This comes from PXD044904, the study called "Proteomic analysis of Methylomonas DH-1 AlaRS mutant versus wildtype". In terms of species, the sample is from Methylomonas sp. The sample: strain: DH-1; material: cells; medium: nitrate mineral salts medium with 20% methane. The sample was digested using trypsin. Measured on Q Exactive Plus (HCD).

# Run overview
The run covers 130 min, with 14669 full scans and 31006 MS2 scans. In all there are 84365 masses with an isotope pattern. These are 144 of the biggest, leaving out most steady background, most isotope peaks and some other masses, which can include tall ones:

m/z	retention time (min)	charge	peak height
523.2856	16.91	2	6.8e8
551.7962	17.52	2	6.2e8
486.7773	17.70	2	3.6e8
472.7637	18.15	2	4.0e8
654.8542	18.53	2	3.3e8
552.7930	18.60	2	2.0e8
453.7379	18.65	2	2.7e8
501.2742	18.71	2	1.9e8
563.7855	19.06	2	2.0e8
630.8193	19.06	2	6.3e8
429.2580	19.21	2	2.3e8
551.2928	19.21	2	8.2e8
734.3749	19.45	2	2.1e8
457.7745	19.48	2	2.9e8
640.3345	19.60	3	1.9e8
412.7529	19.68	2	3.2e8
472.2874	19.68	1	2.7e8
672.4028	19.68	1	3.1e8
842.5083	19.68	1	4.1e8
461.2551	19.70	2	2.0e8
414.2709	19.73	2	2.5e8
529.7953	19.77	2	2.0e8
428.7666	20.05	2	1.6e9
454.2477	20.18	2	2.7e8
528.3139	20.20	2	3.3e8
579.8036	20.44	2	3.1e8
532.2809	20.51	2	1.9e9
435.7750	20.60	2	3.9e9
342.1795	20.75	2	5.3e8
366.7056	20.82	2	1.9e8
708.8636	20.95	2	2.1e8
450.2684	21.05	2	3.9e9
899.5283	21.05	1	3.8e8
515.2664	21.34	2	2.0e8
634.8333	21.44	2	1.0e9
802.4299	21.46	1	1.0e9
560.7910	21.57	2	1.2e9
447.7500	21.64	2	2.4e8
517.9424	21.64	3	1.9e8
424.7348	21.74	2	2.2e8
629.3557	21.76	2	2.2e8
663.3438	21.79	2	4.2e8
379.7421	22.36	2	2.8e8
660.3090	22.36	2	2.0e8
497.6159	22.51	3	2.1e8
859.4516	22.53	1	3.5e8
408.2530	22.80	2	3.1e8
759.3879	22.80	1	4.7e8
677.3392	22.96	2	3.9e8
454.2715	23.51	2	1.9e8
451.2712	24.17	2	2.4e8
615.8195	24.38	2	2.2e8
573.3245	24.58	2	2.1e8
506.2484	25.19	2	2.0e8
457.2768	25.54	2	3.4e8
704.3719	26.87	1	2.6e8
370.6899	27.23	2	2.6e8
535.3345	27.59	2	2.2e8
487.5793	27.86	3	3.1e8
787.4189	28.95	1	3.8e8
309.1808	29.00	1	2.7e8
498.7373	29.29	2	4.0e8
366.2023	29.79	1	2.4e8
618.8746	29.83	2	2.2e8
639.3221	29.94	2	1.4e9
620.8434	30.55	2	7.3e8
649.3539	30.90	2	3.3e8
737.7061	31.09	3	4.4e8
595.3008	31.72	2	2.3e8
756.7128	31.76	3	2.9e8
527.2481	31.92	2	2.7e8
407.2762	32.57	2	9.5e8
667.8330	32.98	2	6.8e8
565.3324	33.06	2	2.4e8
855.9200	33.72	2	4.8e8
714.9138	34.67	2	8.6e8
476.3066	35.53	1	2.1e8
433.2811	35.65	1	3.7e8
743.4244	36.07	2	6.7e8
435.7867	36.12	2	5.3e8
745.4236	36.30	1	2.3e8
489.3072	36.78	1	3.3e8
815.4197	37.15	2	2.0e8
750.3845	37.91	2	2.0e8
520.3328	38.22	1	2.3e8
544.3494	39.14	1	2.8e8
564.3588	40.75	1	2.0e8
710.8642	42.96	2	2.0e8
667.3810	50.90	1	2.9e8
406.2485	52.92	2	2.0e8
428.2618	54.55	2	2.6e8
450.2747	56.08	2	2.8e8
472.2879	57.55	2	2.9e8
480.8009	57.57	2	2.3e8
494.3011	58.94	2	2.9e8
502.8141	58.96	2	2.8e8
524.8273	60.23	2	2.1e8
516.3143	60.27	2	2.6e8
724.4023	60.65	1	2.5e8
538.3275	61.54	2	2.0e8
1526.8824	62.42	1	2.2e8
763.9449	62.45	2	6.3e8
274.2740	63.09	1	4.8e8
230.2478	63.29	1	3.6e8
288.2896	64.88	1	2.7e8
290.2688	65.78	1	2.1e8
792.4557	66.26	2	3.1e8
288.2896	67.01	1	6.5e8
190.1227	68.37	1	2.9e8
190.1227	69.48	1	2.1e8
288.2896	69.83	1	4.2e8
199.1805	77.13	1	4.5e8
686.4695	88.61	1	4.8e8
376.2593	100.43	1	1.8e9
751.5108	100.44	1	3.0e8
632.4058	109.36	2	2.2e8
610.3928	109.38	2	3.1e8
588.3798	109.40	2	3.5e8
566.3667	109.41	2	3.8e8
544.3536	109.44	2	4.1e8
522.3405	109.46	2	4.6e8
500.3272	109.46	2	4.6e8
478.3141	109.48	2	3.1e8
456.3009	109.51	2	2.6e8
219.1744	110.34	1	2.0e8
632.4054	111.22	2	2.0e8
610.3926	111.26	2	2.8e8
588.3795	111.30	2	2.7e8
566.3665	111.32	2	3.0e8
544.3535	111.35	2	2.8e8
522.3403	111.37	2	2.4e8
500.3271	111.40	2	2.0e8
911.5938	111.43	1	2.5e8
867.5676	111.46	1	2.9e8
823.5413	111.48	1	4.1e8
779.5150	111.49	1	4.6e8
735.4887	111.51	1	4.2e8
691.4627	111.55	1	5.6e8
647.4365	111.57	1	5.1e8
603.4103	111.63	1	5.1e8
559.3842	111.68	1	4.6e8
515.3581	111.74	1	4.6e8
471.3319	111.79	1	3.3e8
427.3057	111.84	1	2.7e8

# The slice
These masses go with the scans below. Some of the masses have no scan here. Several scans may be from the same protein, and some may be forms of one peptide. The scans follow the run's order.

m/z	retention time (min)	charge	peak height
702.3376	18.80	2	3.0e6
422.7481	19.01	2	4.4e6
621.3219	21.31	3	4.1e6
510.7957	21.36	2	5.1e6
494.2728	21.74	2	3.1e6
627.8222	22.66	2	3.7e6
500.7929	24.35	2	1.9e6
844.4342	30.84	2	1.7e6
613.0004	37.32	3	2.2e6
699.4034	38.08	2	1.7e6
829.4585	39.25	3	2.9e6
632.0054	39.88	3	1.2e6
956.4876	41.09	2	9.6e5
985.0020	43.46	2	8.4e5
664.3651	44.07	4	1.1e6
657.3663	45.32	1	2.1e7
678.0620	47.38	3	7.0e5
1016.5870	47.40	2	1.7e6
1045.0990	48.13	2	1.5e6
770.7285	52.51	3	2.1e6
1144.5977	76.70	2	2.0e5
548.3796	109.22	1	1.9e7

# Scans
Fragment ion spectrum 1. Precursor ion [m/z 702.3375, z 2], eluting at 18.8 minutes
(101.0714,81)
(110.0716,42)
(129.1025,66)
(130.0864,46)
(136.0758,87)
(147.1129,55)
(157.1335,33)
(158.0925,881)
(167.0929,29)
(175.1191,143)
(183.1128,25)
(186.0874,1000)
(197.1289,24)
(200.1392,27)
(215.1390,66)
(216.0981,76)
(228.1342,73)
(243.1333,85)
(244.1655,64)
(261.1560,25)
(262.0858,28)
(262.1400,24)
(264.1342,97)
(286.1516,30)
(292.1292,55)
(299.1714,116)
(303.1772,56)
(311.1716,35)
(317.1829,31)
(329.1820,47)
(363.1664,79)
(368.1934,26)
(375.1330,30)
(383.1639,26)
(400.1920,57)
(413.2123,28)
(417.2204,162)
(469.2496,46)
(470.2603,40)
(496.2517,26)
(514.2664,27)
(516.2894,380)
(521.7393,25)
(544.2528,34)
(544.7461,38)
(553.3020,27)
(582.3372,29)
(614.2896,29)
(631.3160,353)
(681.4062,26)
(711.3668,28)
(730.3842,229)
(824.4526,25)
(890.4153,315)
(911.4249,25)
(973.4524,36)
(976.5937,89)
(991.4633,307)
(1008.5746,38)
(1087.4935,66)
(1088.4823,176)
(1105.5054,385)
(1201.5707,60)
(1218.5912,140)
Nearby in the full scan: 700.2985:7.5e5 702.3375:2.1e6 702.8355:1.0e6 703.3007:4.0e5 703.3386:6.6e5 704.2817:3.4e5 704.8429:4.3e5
Match: [+57.0215]-GALNTC[+57.0215]VDVNQR - 70% or none of these - 30%
Protein: Carrier domain-containing protein (A1507_01680, A0A177N2Z8, Methylomonas koyamae), if the peptide is right
Peaks accounted for:
101.0714 immonium Q
158.0925 a2
175.1191 y1
186.0874 b2
200.1392 int. LN-CO
216.0981 int. NT
228.1342 int. LN
262.0858 int. TC[+57.0215]
286.1516 y2-NH3
299.1714 b3
303.1772 y2
311.1716 int. LNT-H2O
329.1820 int. LNT
375.1330 int. C[+57.0215]VD
400.1920 y3-NH3
413.2123 b4
417.2204 y3
496.2517 b5-H2O
514.2664 b5
516.2894 y4
544.2528 y9-H2O++
544.7461 y9-NH3++
614.2896 y5-NH3
631.3160 y5
730.3842 y6
890.4153 y7
973.4524 y8-H2O
991.4633 y8
1087.4935 y9-H2O
1088.4823 y9-NH3
1105.5054 y9
1201.5707 y10-NH3
1218.5912 y10

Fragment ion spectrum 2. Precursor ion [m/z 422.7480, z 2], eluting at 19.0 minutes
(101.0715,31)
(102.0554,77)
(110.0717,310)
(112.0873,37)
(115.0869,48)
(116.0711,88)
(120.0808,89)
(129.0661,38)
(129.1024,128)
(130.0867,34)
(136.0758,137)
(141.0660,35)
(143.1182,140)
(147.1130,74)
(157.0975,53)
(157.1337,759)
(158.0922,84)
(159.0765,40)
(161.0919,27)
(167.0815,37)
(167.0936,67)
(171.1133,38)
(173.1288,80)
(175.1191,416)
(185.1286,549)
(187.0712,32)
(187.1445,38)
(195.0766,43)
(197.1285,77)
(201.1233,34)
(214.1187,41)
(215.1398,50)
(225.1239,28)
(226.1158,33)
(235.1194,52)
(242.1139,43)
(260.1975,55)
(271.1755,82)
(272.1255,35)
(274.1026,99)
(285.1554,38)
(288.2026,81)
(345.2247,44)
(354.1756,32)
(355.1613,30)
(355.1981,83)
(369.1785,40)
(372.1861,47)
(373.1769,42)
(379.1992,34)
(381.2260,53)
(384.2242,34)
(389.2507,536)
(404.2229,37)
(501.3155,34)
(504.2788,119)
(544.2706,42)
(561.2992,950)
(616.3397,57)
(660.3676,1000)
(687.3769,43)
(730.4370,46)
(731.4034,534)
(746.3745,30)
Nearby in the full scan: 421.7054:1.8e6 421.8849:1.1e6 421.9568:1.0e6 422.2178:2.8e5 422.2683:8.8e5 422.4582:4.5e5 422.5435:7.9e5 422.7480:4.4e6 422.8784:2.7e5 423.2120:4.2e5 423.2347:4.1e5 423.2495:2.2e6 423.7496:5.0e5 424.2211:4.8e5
Match: LAVGDTIR - 99%
Protein: Uncharacterized protein (A1356_10120, A0A291IG17, Methylomonas koyamae)
Peaks accounted for:
112.0873 immonium R-NH3
129.1024 int. VG-CO
143.1182 int. AV-CO
157.0975 int. VG
157.1337 a2
158.0922 y1-NH3
171.1133 int. AV
175.1191 y1
185.1286 b2
187.1445 int. TI-CO
197.1285 int. TI-H2O
215.1398 int. TI
271.1755 y2-NH3
272.1255 int. VGD
274.1026 int. GDT
288.2026 y2
389.2507 y3
504.2788 y4
544.2706 y5-NH3
561.2992 y5
660.3676 y6
731.4034 y7

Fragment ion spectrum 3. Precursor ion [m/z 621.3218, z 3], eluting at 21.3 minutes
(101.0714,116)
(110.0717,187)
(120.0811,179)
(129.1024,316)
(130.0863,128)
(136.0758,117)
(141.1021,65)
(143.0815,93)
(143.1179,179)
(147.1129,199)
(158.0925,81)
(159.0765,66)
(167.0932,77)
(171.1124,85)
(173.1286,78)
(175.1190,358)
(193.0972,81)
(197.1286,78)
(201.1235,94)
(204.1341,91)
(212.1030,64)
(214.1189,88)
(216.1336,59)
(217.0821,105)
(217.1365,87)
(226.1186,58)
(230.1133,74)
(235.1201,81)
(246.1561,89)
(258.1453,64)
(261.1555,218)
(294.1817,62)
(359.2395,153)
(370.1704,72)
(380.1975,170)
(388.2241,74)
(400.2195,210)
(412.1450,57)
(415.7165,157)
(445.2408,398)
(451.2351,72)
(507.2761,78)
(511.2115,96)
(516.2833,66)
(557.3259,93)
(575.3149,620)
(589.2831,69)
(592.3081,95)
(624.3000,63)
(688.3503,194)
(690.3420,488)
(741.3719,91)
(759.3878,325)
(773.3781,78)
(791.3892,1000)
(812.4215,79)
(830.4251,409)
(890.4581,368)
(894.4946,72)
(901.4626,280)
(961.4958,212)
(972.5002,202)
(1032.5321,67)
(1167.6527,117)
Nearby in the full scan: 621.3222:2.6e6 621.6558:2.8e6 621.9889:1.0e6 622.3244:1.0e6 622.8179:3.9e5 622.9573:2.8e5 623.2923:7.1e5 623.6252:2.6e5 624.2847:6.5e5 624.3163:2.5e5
Match: KETETVAAAAVTDSELAR - 99%
Protein: a variant or close relative of Carrier domain-containing protein (A1507_01680, A0A177N2Z8, Methylomonas koyamae)
Peaks accounted for:
143.0815 int. AA
143.1179 int. VA-CO
158.0925 y1-NH3
171.1124 int. VA
173.1286 int. TV-CO
175.1190 y1
201.1235 int. TV
214.1189 int. AAA
217.0821 int. TD
246.1561 y2
258.1453 b2
359.2395 y3
380.1975 b7++
415.7165 b8++
451.2351 b9++
575.3149 y5
589.2831 b5
688.3503 b6
690.3420 y6
741.3719 b7-H2O
759.3878 b7
773.3781 y7-H2O
791.3892 y7
812.4215 b8-H2O
830.4251 b8
890.4581 y8
901.4626 b9
961.4958 y9
972.5002 b10
1032.5321 y10

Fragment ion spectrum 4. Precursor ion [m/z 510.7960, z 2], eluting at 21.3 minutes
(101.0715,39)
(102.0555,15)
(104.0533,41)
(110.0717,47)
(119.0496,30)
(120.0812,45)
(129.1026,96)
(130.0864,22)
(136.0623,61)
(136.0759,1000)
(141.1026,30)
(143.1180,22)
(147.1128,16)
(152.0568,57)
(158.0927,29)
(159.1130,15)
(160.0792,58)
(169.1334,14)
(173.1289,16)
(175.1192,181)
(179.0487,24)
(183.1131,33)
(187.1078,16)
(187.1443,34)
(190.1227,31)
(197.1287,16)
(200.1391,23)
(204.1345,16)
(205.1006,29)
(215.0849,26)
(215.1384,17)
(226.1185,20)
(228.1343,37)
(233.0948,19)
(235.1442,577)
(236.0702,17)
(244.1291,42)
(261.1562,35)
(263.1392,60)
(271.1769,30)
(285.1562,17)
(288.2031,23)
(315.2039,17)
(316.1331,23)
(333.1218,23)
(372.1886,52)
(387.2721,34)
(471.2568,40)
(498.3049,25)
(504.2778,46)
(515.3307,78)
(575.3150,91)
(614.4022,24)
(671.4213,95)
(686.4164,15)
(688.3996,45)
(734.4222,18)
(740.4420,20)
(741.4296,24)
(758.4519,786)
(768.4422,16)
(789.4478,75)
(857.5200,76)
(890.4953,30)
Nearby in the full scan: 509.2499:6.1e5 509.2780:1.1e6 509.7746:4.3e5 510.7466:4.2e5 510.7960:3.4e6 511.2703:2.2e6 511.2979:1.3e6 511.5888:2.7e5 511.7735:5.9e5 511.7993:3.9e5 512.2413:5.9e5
Match: YVSGVQVLR - 99%
Protein: Carrier domain-containing protein (A1507_01680, A0A177N2Z8, Methylomonas koyamae)
Peaks accounted for:
101.0715 immonium Q
136.0759 immonium Y
158.0927 y1-NH3
159.1130 int. VS-CO
175.1192 y1
187.1078 int. VS
200.1391 int. VQ-CO
226.1185 int. VSG-H2O
228.1343 int. VQ
235.1442 a2
244.1291 int. VSG
263.1392 b2
271.1769 y2-NH3
285.1562 int. GVQ
288.2031 y2
372.1886 int. SGVQ
387.2721 y3
498.3049 y4-NH3
515.3307 y4
614.4022 y5
671.4213 y6
740.4420 y7-H2O
741.4296 y7-NH3
758.4519 y7
857.5200 y8

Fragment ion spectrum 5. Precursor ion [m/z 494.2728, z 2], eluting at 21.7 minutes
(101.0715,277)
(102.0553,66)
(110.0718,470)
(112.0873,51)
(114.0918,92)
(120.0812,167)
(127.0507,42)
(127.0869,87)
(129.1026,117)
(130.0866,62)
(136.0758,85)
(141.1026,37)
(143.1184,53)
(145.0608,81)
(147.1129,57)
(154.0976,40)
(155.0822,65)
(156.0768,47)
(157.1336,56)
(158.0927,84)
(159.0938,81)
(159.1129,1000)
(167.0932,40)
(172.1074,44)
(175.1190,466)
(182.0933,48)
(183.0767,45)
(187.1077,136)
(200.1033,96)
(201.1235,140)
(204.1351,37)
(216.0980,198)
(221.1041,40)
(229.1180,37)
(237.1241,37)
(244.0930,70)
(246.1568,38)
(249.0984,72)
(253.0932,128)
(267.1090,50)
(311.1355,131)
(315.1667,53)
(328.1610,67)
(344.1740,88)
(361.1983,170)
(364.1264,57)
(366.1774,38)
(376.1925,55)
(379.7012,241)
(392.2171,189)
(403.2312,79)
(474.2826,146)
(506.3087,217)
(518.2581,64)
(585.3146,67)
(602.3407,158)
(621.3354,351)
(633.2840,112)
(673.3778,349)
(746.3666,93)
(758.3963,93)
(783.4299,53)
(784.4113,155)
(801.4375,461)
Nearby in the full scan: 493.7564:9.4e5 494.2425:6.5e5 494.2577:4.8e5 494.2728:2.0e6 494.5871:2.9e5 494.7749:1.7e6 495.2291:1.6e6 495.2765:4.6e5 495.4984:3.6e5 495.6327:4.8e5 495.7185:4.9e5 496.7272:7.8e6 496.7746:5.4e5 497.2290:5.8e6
Match: SVQAQLWR - 99%
Protein: Carrier domain-containing protein (A1507_01680, A0A177N2Z8, Methylomonas koyamae)
Peaks accounted for:
101.0715 immonium Q
112.0873 immonium R-NH3
158.0927 y1-NH3
159.0938 immonium W
159.1129 a2
172.1074 int. QA-CO
175.1190 y1
187.1077 b2
200.1033 int. QA
315.1667 b3
328.1610 int. QAQ
344.1740 y2-NH3
361.1983 y2
474.2826 y3
585.3146 y4-NH3
602.3407 y4
673.3778 y5
784.4113 y6-NH3
801.4375 y6

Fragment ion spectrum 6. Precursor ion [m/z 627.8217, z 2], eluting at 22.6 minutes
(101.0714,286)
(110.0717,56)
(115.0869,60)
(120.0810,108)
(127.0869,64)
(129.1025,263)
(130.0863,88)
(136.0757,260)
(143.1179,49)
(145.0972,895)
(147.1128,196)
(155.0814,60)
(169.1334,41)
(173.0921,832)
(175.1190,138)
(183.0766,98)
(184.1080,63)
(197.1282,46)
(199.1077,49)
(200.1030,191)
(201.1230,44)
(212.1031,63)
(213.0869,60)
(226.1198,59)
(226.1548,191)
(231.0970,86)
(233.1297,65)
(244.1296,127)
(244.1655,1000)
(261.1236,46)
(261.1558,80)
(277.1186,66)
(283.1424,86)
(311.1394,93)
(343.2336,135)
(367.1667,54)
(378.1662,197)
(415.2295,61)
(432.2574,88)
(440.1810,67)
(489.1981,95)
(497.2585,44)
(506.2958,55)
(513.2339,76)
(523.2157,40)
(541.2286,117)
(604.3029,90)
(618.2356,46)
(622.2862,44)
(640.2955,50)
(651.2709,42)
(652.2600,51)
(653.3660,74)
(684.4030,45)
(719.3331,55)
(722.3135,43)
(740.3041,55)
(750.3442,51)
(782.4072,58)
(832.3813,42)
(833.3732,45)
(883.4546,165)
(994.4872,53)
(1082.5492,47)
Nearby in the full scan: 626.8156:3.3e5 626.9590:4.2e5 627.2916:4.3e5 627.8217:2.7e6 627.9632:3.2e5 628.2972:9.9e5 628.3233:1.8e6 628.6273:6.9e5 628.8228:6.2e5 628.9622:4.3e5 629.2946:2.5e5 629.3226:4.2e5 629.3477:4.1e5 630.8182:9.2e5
Match: TAAQTEFYVPK - 99%
Protein: Carrier domain-containing protein (A1507_01680, A0A177N2Z8, Methylomonas koyamae)
Peaks accounted for:
101.0714 immonium Q
120.0810 immonium F
129.1025 y1-H2O
130.0863 y1-NH3
136.0757 immonium Y
145.0972 a2
147.1128 y1
155.0814 b2-H2O
169.1334 int. VP-CO
173.0921 b2
197.1282 int. VP
200.1030 int. AQ
213.0869 int. TE-H2O
226.1198 b3-H2O
226.1548 y2-H2O
231.0970 int. TE
244.1296 b3
244.1655 y2
277.1186 int. EF
283.1424 int. FY-CO
311.1394 int. FY
343.2336 y3
378.1662 int. TEF
440.1810 int. EFY
497.2585 y8-H2O++
506.2958 y4
541.2286 int. TEFY
653.3660 y5
782.4072 y6
883.4546 y7
994.4872 y8-NH3
1082.5492 y9

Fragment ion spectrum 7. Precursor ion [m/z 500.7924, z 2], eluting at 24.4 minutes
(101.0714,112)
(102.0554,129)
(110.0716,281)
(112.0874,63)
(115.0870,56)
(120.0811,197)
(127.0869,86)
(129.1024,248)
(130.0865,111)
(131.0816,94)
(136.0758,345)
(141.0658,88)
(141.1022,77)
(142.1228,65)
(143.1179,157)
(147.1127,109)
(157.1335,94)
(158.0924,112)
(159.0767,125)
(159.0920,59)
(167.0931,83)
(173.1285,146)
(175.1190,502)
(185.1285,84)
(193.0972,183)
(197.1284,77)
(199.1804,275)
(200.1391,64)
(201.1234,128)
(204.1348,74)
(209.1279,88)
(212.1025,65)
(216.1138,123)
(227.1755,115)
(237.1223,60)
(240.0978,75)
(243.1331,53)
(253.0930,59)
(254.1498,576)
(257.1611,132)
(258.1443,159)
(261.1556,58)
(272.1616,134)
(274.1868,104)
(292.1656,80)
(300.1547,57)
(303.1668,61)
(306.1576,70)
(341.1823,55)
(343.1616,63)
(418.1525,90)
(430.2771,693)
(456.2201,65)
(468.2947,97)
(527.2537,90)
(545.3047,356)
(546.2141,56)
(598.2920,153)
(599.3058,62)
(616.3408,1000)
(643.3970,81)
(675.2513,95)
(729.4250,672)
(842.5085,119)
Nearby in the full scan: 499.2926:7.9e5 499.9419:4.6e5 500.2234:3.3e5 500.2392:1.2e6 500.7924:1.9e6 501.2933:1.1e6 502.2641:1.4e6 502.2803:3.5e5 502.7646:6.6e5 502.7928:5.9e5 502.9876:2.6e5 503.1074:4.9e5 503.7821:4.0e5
Match: ASLLADGVVR - 99%
Protein: Carrier domain-containing protein (A1507_01680, A0A177N2Z8, Methylomonas koyamae)
Peaks accounted for:
112.0874 immonium R-NH3
131.0816 a2
141.0658 b2-H2O
157.1335 int. LA-CO
158.0924 y1-NH3
159.0767 b2
173.1285 int. SL-CO
175.1190 y1
185.1285 int. LA
199.1804 int. LL-CO
201.1234 int. SL
227.1755 int. LL
254.1498 b3-H2O
257.1611 y2-NH3
272.1616 b3
274.1868 y2
300.1547 int. LAD
343.1616 int. ADGV
430.2771 y4
545.3047 y5
616.3408 y6
729.4250 y7
842.5085 y8

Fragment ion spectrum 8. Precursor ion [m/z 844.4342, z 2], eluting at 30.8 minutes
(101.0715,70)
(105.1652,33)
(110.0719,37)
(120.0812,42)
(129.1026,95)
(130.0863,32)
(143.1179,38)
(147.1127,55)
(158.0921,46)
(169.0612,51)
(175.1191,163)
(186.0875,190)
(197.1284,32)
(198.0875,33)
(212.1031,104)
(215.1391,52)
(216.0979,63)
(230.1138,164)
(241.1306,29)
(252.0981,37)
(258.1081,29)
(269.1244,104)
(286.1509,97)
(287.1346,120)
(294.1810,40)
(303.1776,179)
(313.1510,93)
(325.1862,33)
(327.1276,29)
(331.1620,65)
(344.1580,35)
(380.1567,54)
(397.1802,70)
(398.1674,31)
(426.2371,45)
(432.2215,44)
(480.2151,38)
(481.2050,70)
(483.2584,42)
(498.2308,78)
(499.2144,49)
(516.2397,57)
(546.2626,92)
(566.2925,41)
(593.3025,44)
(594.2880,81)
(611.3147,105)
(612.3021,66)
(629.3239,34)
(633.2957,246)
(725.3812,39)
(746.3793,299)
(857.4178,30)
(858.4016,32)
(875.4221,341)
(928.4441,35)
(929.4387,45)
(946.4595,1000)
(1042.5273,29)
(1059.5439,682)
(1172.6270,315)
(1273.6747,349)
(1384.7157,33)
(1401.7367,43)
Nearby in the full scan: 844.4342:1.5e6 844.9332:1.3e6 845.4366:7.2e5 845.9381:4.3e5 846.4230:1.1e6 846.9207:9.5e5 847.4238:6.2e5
Match: ANTQTLIAELSNEQR - 99%
Protein: Carrier domain-containing protein (A1507_01680, A0A177N2Z8, Methylomonas koyamae)
Peaks accounted for:
101.0715 immonium Q
158.0921 a2
169.0612 b2-NH3
175.1191 y1
186.0875 b2
197.1284 int. TL-H2O
198.0875 int. NT-H2O
212.1031 int. TQ-H2O
215.1391 int. TL
216.0979 int. NT
230.1138 int. TQ
258.1081 int. EQ
269.1244 b3-H2O
286.1509 y2-NH3
287.1346 b3
303.1776 y2
313.1510 int. TQT-H2O
331.1620 int. TQT
344.1580 int. NTQ
397.1802 b4-H2O
398.1674 b4-NH3
432.2215 y3
498.2308 b5-H2O
499.2144 b5-NH3
516.2397 b5
546.2626 y4
611.3147 b6-H2O
612.3021 b6-NH3
629.3239 b6
633.2957 y5
725.3812 b7-NH3
746.3793 y6
857.4178 y7-H2O
858.4016 y7-NH3
875.4221 y7
928.4441 y8-H2O
929.4387 y8-NH3
946.4595 y8
1059.5439 y9
1172.6270 y10
1273.6747 y11
1384.7157 y12-NH3
1401.7367 y12

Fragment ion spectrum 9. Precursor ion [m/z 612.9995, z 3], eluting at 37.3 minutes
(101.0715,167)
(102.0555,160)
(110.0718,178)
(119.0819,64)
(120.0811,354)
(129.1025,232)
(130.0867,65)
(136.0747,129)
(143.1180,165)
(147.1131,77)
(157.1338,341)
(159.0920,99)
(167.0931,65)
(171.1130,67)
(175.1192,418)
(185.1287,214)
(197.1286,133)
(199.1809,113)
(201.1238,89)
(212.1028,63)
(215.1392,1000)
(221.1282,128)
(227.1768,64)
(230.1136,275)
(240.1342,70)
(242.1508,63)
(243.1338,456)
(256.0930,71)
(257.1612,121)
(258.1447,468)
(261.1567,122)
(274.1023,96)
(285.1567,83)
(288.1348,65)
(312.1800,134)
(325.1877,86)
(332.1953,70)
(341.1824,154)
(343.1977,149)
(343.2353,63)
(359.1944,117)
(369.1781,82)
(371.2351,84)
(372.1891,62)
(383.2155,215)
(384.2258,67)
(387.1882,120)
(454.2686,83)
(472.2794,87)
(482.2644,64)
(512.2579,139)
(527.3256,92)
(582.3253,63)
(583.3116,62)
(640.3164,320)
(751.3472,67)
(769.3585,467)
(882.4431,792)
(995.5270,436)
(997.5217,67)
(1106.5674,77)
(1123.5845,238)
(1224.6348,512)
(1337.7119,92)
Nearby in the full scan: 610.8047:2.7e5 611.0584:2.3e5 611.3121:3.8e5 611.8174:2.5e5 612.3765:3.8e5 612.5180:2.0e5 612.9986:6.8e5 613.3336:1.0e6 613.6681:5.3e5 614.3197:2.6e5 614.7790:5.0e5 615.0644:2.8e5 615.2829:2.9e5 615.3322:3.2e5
Match: IESGLITQILEQEAHR - 99%
Protein: Carrier domain-containing protein (A1507_01680, A0A177N2Z8, Methylomonas koyamae)
Peaks accounted for:
101.0715 immonium Q
102.0555 immonium E
110.0718 immonium H
143.1180 int. GL-CO
171.1130 int. GL
175.1192 y1
199.1809 int. LI-CO
212.1028 int. TQ-H2O
215.1392 a2
227.1768 int. LI
230.1136 int. TQ
240.1342 int. SGL-H2O
242.1508 int. QI
243.1338 b2
256.0930 int. ESG-H2O
258.1447 int. SGL
274.1023 int. ESG
312.1800 y2
325.1877 int. ITQ-H2O
343.1977 int. ITQ
359.1944 a4
369.1781 b4-H2O
383.2155 y3
387.1882 b4
482.2644 b5-H2O
512.2579 y4
640.3164 y5
751.3472 y6-H2O
769.3585 y6
882.4431 y7
995.5270 y8
1106.5674 y9-NH3
1123.5845 y9
1224.6348 y10
1337.7119 y11

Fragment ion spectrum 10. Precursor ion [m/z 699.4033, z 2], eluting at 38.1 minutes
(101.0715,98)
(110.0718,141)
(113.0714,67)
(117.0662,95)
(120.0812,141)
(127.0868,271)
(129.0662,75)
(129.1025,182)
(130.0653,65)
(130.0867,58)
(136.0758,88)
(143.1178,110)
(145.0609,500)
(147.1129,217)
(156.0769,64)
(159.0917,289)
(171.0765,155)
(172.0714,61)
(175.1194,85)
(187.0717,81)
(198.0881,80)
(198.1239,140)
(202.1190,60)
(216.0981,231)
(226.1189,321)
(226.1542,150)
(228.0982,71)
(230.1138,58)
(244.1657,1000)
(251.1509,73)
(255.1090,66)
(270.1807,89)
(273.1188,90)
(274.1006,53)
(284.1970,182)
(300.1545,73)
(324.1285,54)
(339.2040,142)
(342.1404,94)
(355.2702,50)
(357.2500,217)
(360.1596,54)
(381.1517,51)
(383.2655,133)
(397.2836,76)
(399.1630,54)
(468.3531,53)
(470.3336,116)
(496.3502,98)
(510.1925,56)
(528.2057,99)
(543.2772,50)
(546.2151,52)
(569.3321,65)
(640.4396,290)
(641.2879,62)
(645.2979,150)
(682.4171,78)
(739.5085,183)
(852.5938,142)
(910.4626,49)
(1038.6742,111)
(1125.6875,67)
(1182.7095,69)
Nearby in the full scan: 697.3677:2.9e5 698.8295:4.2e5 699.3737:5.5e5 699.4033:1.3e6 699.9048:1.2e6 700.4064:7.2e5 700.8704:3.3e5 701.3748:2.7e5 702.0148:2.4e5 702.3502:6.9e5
Match: SGAGSGELVGILLPK - 99%
Protein: Carrier domain-containing protein (A1507_01680, A0A177N2Z8, Methylomonas koyamae)
Peaks accounted for:
101.0715 int. GA-CO
117.0662 a2
129.0662 int. GA
129.1025 y1-H2O
130.0867 y1-NH3
145.0609 b2
147.1129 y1
187.0717 int. GE
198.0881 b3-H2O
216.0981 b3
226.1542 y2-H2O
244.1657 y2
255.1090 b4-H2O
270.1807 int. LVG
273.1188 b4
284.1970 int. GIL
300.1545 int. GEL
342.1404 b5-H2O
357.2500 y3
383.2655 int. LVGI
397.2836 int. GILL
399.1630 b6-H2O
470.3336 y4
528.2057 b7-H2O
546.2151 b7
640.4396 y6
641.2879 b8-H2O
739.5085 y7
852.5938 y8
910.4626 b11-H2O
1125.6875 y11
1182.7095 y12

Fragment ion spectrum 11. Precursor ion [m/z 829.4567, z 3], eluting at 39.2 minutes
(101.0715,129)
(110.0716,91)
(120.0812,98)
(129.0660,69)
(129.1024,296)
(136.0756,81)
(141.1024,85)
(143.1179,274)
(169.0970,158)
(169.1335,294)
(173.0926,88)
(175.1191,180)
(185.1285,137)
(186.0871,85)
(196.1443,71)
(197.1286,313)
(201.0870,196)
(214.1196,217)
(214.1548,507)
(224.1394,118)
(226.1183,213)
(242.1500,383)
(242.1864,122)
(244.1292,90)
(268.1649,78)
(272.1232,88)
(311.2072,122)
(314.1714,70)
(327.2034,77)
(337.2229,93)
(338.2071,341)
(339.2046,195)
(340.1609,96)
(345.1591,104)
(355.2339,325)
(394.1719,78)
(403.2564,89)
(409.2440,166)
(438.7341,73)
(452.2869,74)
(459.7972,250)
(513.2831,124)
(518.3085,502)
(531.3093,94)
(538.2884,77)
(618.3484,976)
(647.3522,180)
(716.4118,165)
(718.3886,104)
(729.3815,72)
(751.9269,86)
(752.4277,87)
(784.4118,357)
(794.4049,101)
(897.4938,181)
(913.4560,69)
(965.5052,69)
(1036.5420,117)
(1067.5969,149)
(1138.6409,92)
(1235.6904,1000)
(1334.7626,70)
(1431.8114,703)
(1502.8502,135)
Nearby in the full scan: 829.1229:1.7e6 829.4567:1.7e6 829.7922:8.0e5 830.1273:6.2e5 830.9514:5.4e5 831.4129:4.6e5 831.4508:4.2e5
Match: QLLAEANATAAPVPAGLLHEPFVR isolated at M+1 - 99%
Protein: Carrier domain-containing protein (A1507_01680, A0A177N2Z8, Methylomonas koyamae)
Peaks accounted for:
101.0715 a1
110.0716 immonium H
120.0812 immonium F
129.0660 int. AG
141.1024 int. AP-CO
169.0970 int. AP
169.1335 int. PV-CO
173.0926 int. AT
175.1191 y1
185.1285 int. LA
186.0871 int. AN
197.1286 int. PV
201.0870 int. AE
214.1548 a2
224.1394 b2-H2O
226.1183 int. PAG
242.1500 b2
244.1292 int. ATA
268.1649 int. APV
272.1232 int. AEA
314.1714 int. LAE
337.2229 b3-H2O
338.2071 b3-NH3
339.2046 int. AAPV
355.2339 b3
409.2440 b4-NH3
452.2869 int. PAGLL
518.3085 y4
538.2884 b5-NH3
618.3484 y11++
647.3522 y5
716.4118 y13++
751.9269 y14++
752.4277 y14++ isotope
784.4118 y6
794.4049 b8-NH3
897.4938 y7
965.5052 b10-H2O
1036.5420 b11-H2O
1067.5969 y9
1138.6409 y10
1235.6904 y11
1334.7626 y12
1431.8114 y13
1502.8502 y14

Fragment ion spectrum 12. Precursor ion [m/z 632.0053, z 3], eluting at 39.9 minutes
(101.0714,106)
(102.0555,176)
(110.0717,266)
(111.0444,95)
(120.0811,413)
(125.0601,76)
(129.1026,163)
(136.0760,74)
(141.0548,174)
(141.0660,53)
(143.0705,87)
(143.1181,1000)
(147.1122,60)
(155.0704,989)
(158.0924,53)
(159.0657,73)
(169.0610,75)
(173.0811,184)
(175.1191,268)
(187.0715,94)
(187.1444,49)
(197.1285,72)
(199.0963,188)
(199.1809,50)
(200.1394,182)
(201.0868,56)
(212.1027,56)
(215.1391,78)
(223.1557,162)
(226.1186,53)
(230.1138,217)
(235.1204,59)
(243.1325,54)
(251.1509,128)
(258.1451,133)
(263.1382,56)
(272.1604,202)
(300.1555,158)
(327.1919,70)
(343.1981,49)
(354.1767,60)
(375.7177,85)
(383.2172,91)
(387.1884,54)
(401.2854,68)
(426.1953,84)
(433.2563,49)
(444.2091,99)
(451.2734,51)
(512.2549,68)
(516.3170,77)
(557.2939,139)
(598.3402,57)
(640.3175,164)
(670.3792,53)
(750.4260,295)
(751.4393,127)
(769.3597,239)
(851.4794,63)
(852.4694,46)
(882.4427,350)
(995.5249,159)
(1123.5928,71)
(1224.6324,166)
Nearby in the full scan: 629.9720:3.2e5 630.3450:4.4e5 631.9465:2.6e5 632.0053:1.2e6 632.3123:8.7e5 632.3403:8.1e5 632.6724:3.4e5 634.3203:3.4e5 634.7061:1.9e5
Relative to scan 9, this peptide measures about 57.02 Da heavier. The peaks in common include that scan's y3, y4, y5, y6, y7, y8, y9 and y10. Shifted by that mass: that scan's b2 to 300.1555, b4 to 444.2091.
Match: [+57.0215]-IESGLITQILEQEAHR - 70% or none of these - 30%
Protein: Carrier domain-containing protein (A1507_01680, A0A177N2Z8, Methylomonas koyamae), if the peptide is right
Peaks accounted for:
101.0714 immonium Q
102.0555 immonium E
110.0717 immonium H
143.1181 a1
158.0924 y1-NH3
175.1191 y1
258.1451 int. SGL
272.1604 a2
300.1555 b2
343.1981 int. ITQ
383.2172 y3
387.1884 b3
426.1953 b4-H2O
444.2091 b4
512.2549 y4
557.2939 b5
640.3175 y5
670.3792 b6
769.3597 y6
882.4427 y7
995.5249 y8
1123.5928 y9
1224.6324 y10

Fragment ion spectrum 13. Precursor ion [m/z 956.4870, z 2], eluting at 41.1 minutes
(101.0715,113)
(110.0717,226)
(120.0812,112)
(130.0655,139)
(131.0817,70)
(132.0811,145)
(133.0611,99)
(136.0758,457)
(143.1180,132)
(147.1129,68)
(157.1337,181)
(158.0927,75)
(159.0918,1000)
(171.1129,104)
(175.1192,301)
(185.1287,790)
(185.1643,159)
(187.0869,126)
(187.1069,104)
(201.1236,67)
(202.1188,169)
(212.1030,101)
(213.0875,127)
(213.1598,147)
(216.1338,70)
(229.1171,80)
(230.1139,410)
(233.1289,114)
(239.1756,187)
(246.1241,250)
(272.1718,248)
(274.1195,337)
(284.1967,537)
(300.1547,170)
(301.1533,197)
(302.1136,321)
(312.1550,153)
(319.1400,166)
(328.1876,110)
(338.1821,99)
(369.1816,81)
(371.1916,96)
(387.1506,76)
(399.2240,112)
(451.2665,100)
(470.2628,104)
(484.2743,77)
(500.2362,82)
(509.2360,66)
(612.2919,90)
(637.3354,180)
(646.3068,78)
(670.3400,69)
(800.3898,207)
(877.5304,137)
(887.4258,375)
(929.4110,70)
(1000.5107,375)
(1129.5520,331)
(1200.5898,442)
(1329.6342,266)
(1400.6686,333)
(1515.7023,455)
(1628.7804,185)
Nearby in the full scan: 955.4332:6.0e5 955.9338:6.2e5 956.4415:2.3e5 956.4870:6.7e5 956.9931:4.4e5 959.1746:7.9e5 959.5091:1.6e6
Match: IAVIDAEAELSYGELYR - 99%
Protein: Carrier domain-containing protein (A1507_01680, A0A177N2Z8, Methylomonas koyamae)
Peaks accounted for:
136.0758 immonium Y
143.1180 int. AV-CO
157.1337 a2
158.0927 y1-NH3
171.1129 int. AV
175.1192 y1
185.1287 b2
185.1643 int. VI-CO
201.1236 int. LS
213.1598 int. VI
229.1171 int. ID
284.1967 b3
300.1547 int. IDA
328.1876 int. VID
338.1821 y2
387.1506 int. DAEA
399.2240 int. AVID
451.2665 y3
637.3354 y5
800.3898 y6
887.4258 y7
1000.5107 y8
1129.5520 y9
1200.5898 y10
1329.6342 y11
1400.6686 y12
1515.7023 y13
1628.7804 y14

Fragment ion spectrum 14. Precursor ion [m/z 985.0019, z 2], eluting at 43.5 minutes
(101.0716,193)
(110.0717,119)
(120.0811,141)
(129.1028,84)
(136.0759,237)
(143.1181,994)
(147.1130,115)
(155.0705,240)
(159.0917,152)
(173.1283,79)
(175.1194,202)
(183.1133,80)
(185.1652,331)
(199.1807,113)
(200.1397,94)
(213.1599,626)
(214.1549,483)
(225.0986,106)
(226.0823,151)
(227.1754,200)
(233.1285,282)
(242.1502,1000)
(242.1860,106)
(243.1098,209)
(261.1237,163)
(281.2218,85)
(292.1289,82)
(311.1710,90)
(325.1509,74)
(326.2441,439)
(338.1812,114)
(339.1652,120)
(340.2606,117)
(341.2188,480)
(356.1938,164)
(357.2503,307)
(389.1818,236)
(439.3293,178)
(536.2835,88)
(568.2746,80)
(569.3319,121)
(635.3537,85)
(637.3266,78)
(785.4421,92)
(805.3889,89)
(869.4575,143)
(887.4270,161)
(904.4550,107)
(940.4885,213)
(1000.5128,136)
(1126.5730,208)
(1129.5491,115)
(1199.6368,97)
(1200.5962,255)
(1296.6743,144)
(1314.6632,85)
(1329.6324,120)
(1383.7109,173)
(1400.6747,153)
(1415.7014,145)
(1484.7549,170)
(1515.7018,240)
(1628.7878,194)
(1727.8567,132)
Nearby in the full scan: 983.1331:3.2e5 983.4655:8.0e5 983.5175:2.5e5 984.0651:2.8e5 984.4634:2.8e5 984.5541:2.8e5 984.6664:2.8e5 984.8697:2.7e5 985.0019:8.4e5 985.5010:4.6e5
Against scan 13, the neutral mass is about 57.03 Da heavier. The peaks in common include that scan's y7, y8, y9, y10, y11, y12, y13 and y14. Shifted by that mass: scan 13's b3 to 341.2188.
Match: [+57.0215]-IAVIDAEAELSYGELYR - 70% or none of these - 30%
Protein: Carrier domain-containing protein (A1507_01680, A0A177N2Z8, Methylomonas koyamae), if the peptide is right
Peaks accounted for:
136.0759 immonium Y
143.1181 a1
175.1194 y1
185.1652 int. VI-CO
213.1599 int. VI
214.1549 a2
242.1502 b2
338.1812 y2
341.2188 b3
569.3319 b5
637.3266 y5
887.4270 y7
1000.5128 y8
1129.5491 y9
1200.5962 y10
1314.6632 b12-H2O
1329.6324 y11
1400.6747 y12
1515.7018 y13
1628.7878 y14
1727.8567 y15

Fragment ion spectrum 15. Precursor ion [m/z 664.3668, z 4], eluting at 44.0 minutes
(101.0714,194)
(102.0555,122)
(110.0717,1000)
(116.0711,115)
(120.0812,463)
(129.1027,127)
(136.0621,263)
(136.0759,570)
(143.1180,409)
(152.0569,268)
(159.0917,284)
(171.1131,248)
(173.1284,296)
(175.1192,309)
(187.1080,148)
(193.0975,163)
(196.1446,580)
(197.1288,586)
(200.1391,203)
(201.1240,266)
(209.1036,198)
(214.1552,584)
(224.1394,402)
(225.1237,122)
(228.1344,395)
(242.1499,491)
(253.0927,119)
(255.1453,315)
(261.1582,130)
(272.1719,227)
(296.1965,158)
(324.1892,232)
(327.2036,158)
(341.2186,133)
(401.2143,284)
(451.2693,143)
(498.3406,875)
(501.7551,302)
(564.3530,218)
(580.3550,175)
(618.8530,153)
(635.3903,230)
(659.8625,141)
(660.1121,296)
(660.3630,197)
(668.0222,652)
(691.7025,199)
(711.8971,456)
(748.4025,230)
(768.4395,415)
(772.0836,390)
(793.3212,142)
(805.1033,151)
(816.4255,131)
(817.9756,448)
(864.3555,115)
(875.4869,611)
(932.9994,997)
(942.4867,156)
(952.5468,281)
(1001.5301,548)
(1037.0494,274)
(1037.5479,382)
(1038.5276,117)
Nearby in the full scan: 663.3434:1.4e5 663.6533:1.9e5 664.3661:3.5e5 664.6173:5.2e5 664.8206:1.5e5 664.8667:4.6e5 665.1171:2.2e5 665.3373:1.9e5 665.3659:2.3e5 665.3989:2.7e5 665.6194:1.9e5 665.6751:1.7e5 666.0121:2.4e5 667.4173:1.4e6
Match: QLVAGLAHDDVLWQRPELDLLPR - 99%
Protein: Carrier domain-containing protein (A1507_01680, A0A177N2Z8, Methylomonas koyamae)
Peaks accounted for:
101.0714 a1
102.0555 immonium E
110.0717 immonium H
143.1180 int. VA-CO
159.0917 immonium W
171.1131 int. VA
175.1192 y1
209.1036 int. AH
214.1552 a2
224.1394 b2-H2O
225.1237 b2-NH3
228.1344 int. VAG
242.1499 b2
253.0927 int. HD
255.1453 y2-NH3
272.1719 y2
324.1892 b3-NH3
341.2186 b3
451.2693 b5-H2O
498.3406 y4
501.7551 b10-H2O++
564.3530 b6-H2O
618.8530 y10++
635.3903 b7-H2O
659.8625 parent-H2O++++
660.1121 parent-NH3++++
660.3630 parent-NH3++++ isotope
668.0222 y16+++
691.7025 y17+++
711.8971 y11++
748.4025 y19+++
768.4395 y12++
772.0836 y20+++
805.1033 y21+++
817.9756 y13++
875.4869 y14++
932.9994 y15++
952.5468 y8
1001.5301 y16++
1037.0494 y17++
1037.5479 y17++ isotope

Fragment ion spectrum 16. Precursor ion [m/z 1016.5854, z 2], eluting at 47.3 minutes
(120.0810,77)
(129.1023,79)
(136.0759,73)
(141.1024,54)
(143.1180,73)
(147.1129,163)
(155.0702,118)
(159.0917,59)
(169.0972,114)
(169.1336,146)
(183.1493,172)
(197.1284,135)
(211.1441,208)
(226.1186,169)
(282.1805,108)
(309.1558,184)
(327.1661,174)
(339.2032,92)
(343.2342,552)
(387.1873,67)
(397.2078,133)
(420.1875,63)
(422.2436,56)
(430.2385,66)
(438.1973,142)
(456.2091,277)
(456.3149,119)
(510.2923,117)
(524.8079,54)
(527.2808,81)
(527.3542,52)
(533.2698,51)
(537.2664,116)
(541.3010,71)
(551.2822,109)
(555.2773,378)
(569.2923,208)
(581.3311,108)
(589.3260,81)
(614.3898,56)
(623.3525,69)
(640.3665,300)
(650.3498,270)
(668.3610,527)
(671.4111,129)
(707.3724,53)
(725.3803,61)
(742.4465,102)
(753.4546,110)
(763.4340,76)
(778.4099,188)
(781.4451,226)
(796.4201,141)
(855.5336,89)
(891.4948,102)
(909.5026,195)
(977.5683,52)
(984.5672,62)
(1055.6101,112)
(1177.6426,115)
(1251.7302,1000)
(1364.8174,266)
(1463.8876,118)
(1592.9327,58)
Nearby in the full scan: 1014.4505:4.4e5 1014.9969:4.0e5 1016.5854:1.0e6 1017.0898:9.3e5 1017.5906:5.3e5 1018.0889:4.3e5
Match: LPAGTEVLPVAELAGSALPVK - 99%
Protein: Carrier domain-containing protein (A1507_01680, A0A177N2Z8, Methylomonas koyamae)
Peaks accounted for:
129.1023 y1-H2O
141.1024 int. PA-CO
147.1129 y1
169.0972 int. PA
169.1336 int. PV-CO
183.1493 a2
197.1284 int. PV
211.1441 b2
226.1186 int. PAG
282.1805 b3
327.1661 int. PAGT
339.2032 b4
343.2342 y3
387.1873 int. GTEV
397.2078 int. PVAE
422.2436 b5-H2O
456.2091 int. PAGTE
456.3149 y4
510.2923 int. PVAEL
527.3542 y5
541.3010 a6
551.2822 b6-H2O
555.2773 int. PAGTEV
569.2923 b6
581.3311 int. PVAELA
614.3898 y6
640.3665 a7
650.3498 b7-H2O
668.3610 b7
671.4111 y7
742.4465 y8
753.4546 a8
763.4340 b8-H2O
781.4451 b8
855.5336 y9
977.5683 b10
984.5672 y10
1055.6101 y11
1177.6426 b12
1251.7302 y13
1364.8174 y14
1463.8876 y15
1592.9327 y16

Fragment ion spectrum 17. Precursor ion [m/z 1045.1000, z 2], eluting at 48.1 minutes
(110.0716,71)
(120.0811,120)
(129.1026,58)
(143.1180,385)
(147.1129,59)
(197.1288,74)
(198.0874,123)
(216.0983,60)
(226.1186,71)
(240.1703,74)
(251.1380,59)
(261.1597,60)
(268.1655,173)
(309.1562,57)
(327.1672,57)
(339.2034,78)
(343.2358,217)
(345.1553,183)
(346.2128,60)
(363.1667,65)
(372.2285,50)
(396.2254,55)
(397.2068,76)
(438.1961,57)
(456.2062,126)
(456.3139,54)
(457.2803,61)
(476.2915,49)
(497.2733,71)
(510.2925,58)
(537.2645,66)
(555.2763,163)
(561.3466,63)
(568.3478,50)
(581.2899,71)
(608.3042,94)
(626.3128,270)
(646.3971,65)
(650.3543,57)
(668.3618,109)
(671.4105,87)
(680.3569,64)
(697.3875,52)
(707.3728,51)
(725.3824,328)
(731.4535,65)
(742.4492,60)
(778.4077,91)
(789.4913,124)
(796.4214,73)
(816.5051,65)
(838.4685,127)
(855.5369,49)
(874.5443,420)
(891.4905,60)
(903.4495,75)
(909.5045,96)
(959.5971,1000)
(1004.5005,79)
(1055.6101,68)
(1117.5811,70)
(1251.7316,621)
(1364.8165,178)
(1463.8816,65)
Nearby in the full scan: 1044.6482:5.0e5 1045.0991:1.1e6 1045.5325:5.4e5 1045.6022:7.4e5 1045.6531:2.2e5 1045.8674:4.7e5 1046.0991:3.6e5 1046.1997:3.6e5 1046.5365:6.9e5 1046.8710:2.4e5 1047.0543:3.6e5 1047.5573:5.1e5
Against scan 16, the neutral mass is about 57.03 Da heavier. Shared peaks include that scan's y4, y7, y8, y9, y11, y13, y14 and y15. Moved by the same mass: that scan's b2 to 268.1655, b3 to 339.2034, b4 to 396.2254, b6 to 626.3128, b7 to 725.3824.
Match: [+57.0215]-LPAGTEVLPVAELAGSALPVK - 60% or none of these - 40%
Protein: Carrier domain-containing protein (A1507_01680, A0A177N2Z8, Methylomonas koyamae), if the peptide is right
Peaks accounted for:
129.1026 y1-H2O
143.1180 a1
147.1129 y1
197.1288 int. PV
198.0874 int. AGS-H2O
216.0983 int. AGS
226.1186 int. PAG
240.1703 a2
268.1655 b2
327.1672 int. PAGT
339.2034 b3
343.2358 y3
396.2254 b4
397.2068 int. PVAE
456.2062 int. PAGTE
456.3139 y4
497.2733 b5
510.2925 int. PVAEL
555.2763 int. PAGTEV
608.3042 b6-H2O
626.3128 b6
671.4105 y7
697.3875 a7
707.3728 b7-H2O
725.3824 b7
742.4492 y8
838.4685 b8
855.5369 y9
1055.6101 y11
1251.7316 y13
1364.8165 y14
1463.8816 y15

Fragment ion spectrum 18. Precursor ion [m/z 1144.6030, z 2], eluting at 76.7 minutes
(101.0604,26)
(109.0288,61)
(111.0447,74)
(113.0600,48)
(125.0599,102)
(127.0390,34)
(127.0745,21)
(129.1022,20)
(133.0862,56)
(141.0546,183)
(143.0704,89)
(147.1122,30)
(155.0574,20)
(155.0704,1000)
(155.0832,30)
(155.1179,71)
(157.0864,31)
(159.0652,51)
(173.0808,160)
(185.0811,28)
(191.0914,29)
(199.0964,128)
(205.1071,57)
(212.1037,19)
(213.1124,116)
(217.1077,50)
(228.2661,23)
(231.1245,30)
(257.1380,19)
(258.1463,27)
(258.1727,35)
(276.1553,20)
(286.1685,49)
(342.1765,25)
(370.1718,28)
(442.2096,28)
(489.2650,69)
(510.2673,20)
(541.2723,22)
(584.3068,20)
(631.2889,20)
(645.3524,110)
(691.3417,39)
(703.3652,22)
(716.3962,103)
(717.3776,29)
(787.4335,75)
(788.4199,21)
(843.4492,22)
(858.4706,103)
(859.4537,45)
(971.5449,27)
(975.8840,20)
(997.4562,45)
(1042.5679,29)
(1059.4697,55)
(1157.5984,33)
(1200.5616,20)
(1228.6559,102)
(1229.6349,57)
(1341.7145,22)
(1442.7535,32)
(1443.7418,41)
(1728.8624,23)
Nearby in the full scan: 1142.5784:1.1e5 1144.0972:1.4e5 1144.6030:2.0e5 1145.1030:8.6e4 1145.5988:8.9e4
Match: no reliable match

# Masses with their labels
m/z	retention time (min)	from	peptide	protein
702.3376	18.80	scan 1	[+57.0215]-GALNTC[+57.0215]VDVNQR (uncertain)	Carrier domain-containing protein (A0A177N2Z8), if the peptide is right
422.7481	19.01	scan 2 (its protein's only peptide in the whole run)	LAVGDTIR	Uncharacterized protein (A0A291IG17) (rests on one peptide)
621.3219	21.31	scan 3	KETETVAAAAVTDSELAR	a variant or close relative of Carrier domain-containing protein (A0A177N2Z8)
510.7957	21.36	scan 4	YVSGVQVLR	Carrier domain-containing protein (A0A177N2Z8)
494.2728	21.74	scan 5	SVQAQLWR	Carrier domain-containing protein (A0A177N2Z8)
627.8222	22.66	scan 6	TAAQTEFYVPK	Carrier domain-containing protein (A0A177N2Z8)
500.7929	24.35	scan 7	ASLLADGVVR	Carrier domain-containing protein (A0A177N2Z8)
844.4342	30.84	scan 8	ANTQTLIAELSNEQR	Carrier domain-containing protein (A0A177N2Z8)
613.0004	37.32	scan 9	IESGLITQILEQEAHR	Carrier domain-containing protein (A0A177N2Z8)
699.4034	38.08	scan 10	SGAGSGELVGILLPK	Carrier domain-containing protein (A0A177N2Z8)
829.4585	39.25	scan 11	QLLAEANATAAPVPAGLLHEPFVR isolated at M+1	Carrier domain-containing protein (A0A177N2Z8)
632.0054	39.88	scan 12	[+57.0215]-IESGLITQILEQEAHR (uncertain)	Carrier domain-containing protein (A0A177N2Z8), if the peptide is right
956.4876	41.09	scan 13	IAVIDAEAELSYGELYR	Carrier domain-containing protein (A0A177N2Z8)
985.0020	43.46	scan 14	[+57.0215]-IAVIDAEAELSYGELYR (uncertain)	Carrier domain-containing protein (A0A177N2Z8), if the peptide is right
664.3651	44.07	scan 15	QLVAGLAHDDVLWQRPELDLLPR	Carrier domain-containing protein (A0A177N2Z8)
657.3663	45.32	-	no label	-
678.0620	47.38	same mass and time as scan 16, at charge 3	LPAGTEVLPVAELAGSALPVK	Carrier domain-containing protein (A0A177N2Z8)
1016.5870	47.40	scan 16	LPAGTEVLPVAELAGSALPVK	Carrier domain-containing protein (A0A177N2Z8)
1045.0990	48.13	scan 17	[+57.0215]-LPAGTEVLPVAELAGSALPVK (uncertain)	Carrier domain-containing protein (A0A177N2Z8), if the peptide is right
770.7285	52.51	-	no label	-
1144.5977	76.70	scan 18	no label	-
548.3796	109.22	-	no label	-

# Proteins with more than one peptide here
- Scans 3, 4, 5, 6, 7, 8, 9, 10, 11, 13, 15 and 16: 12 peptides of Carrier domain-containing protein (A1507_01680, A0A177N2Z8, Methylomonas koyamae) or of its close relatives. Scans 1, 12, 14 and 17 may belong here too.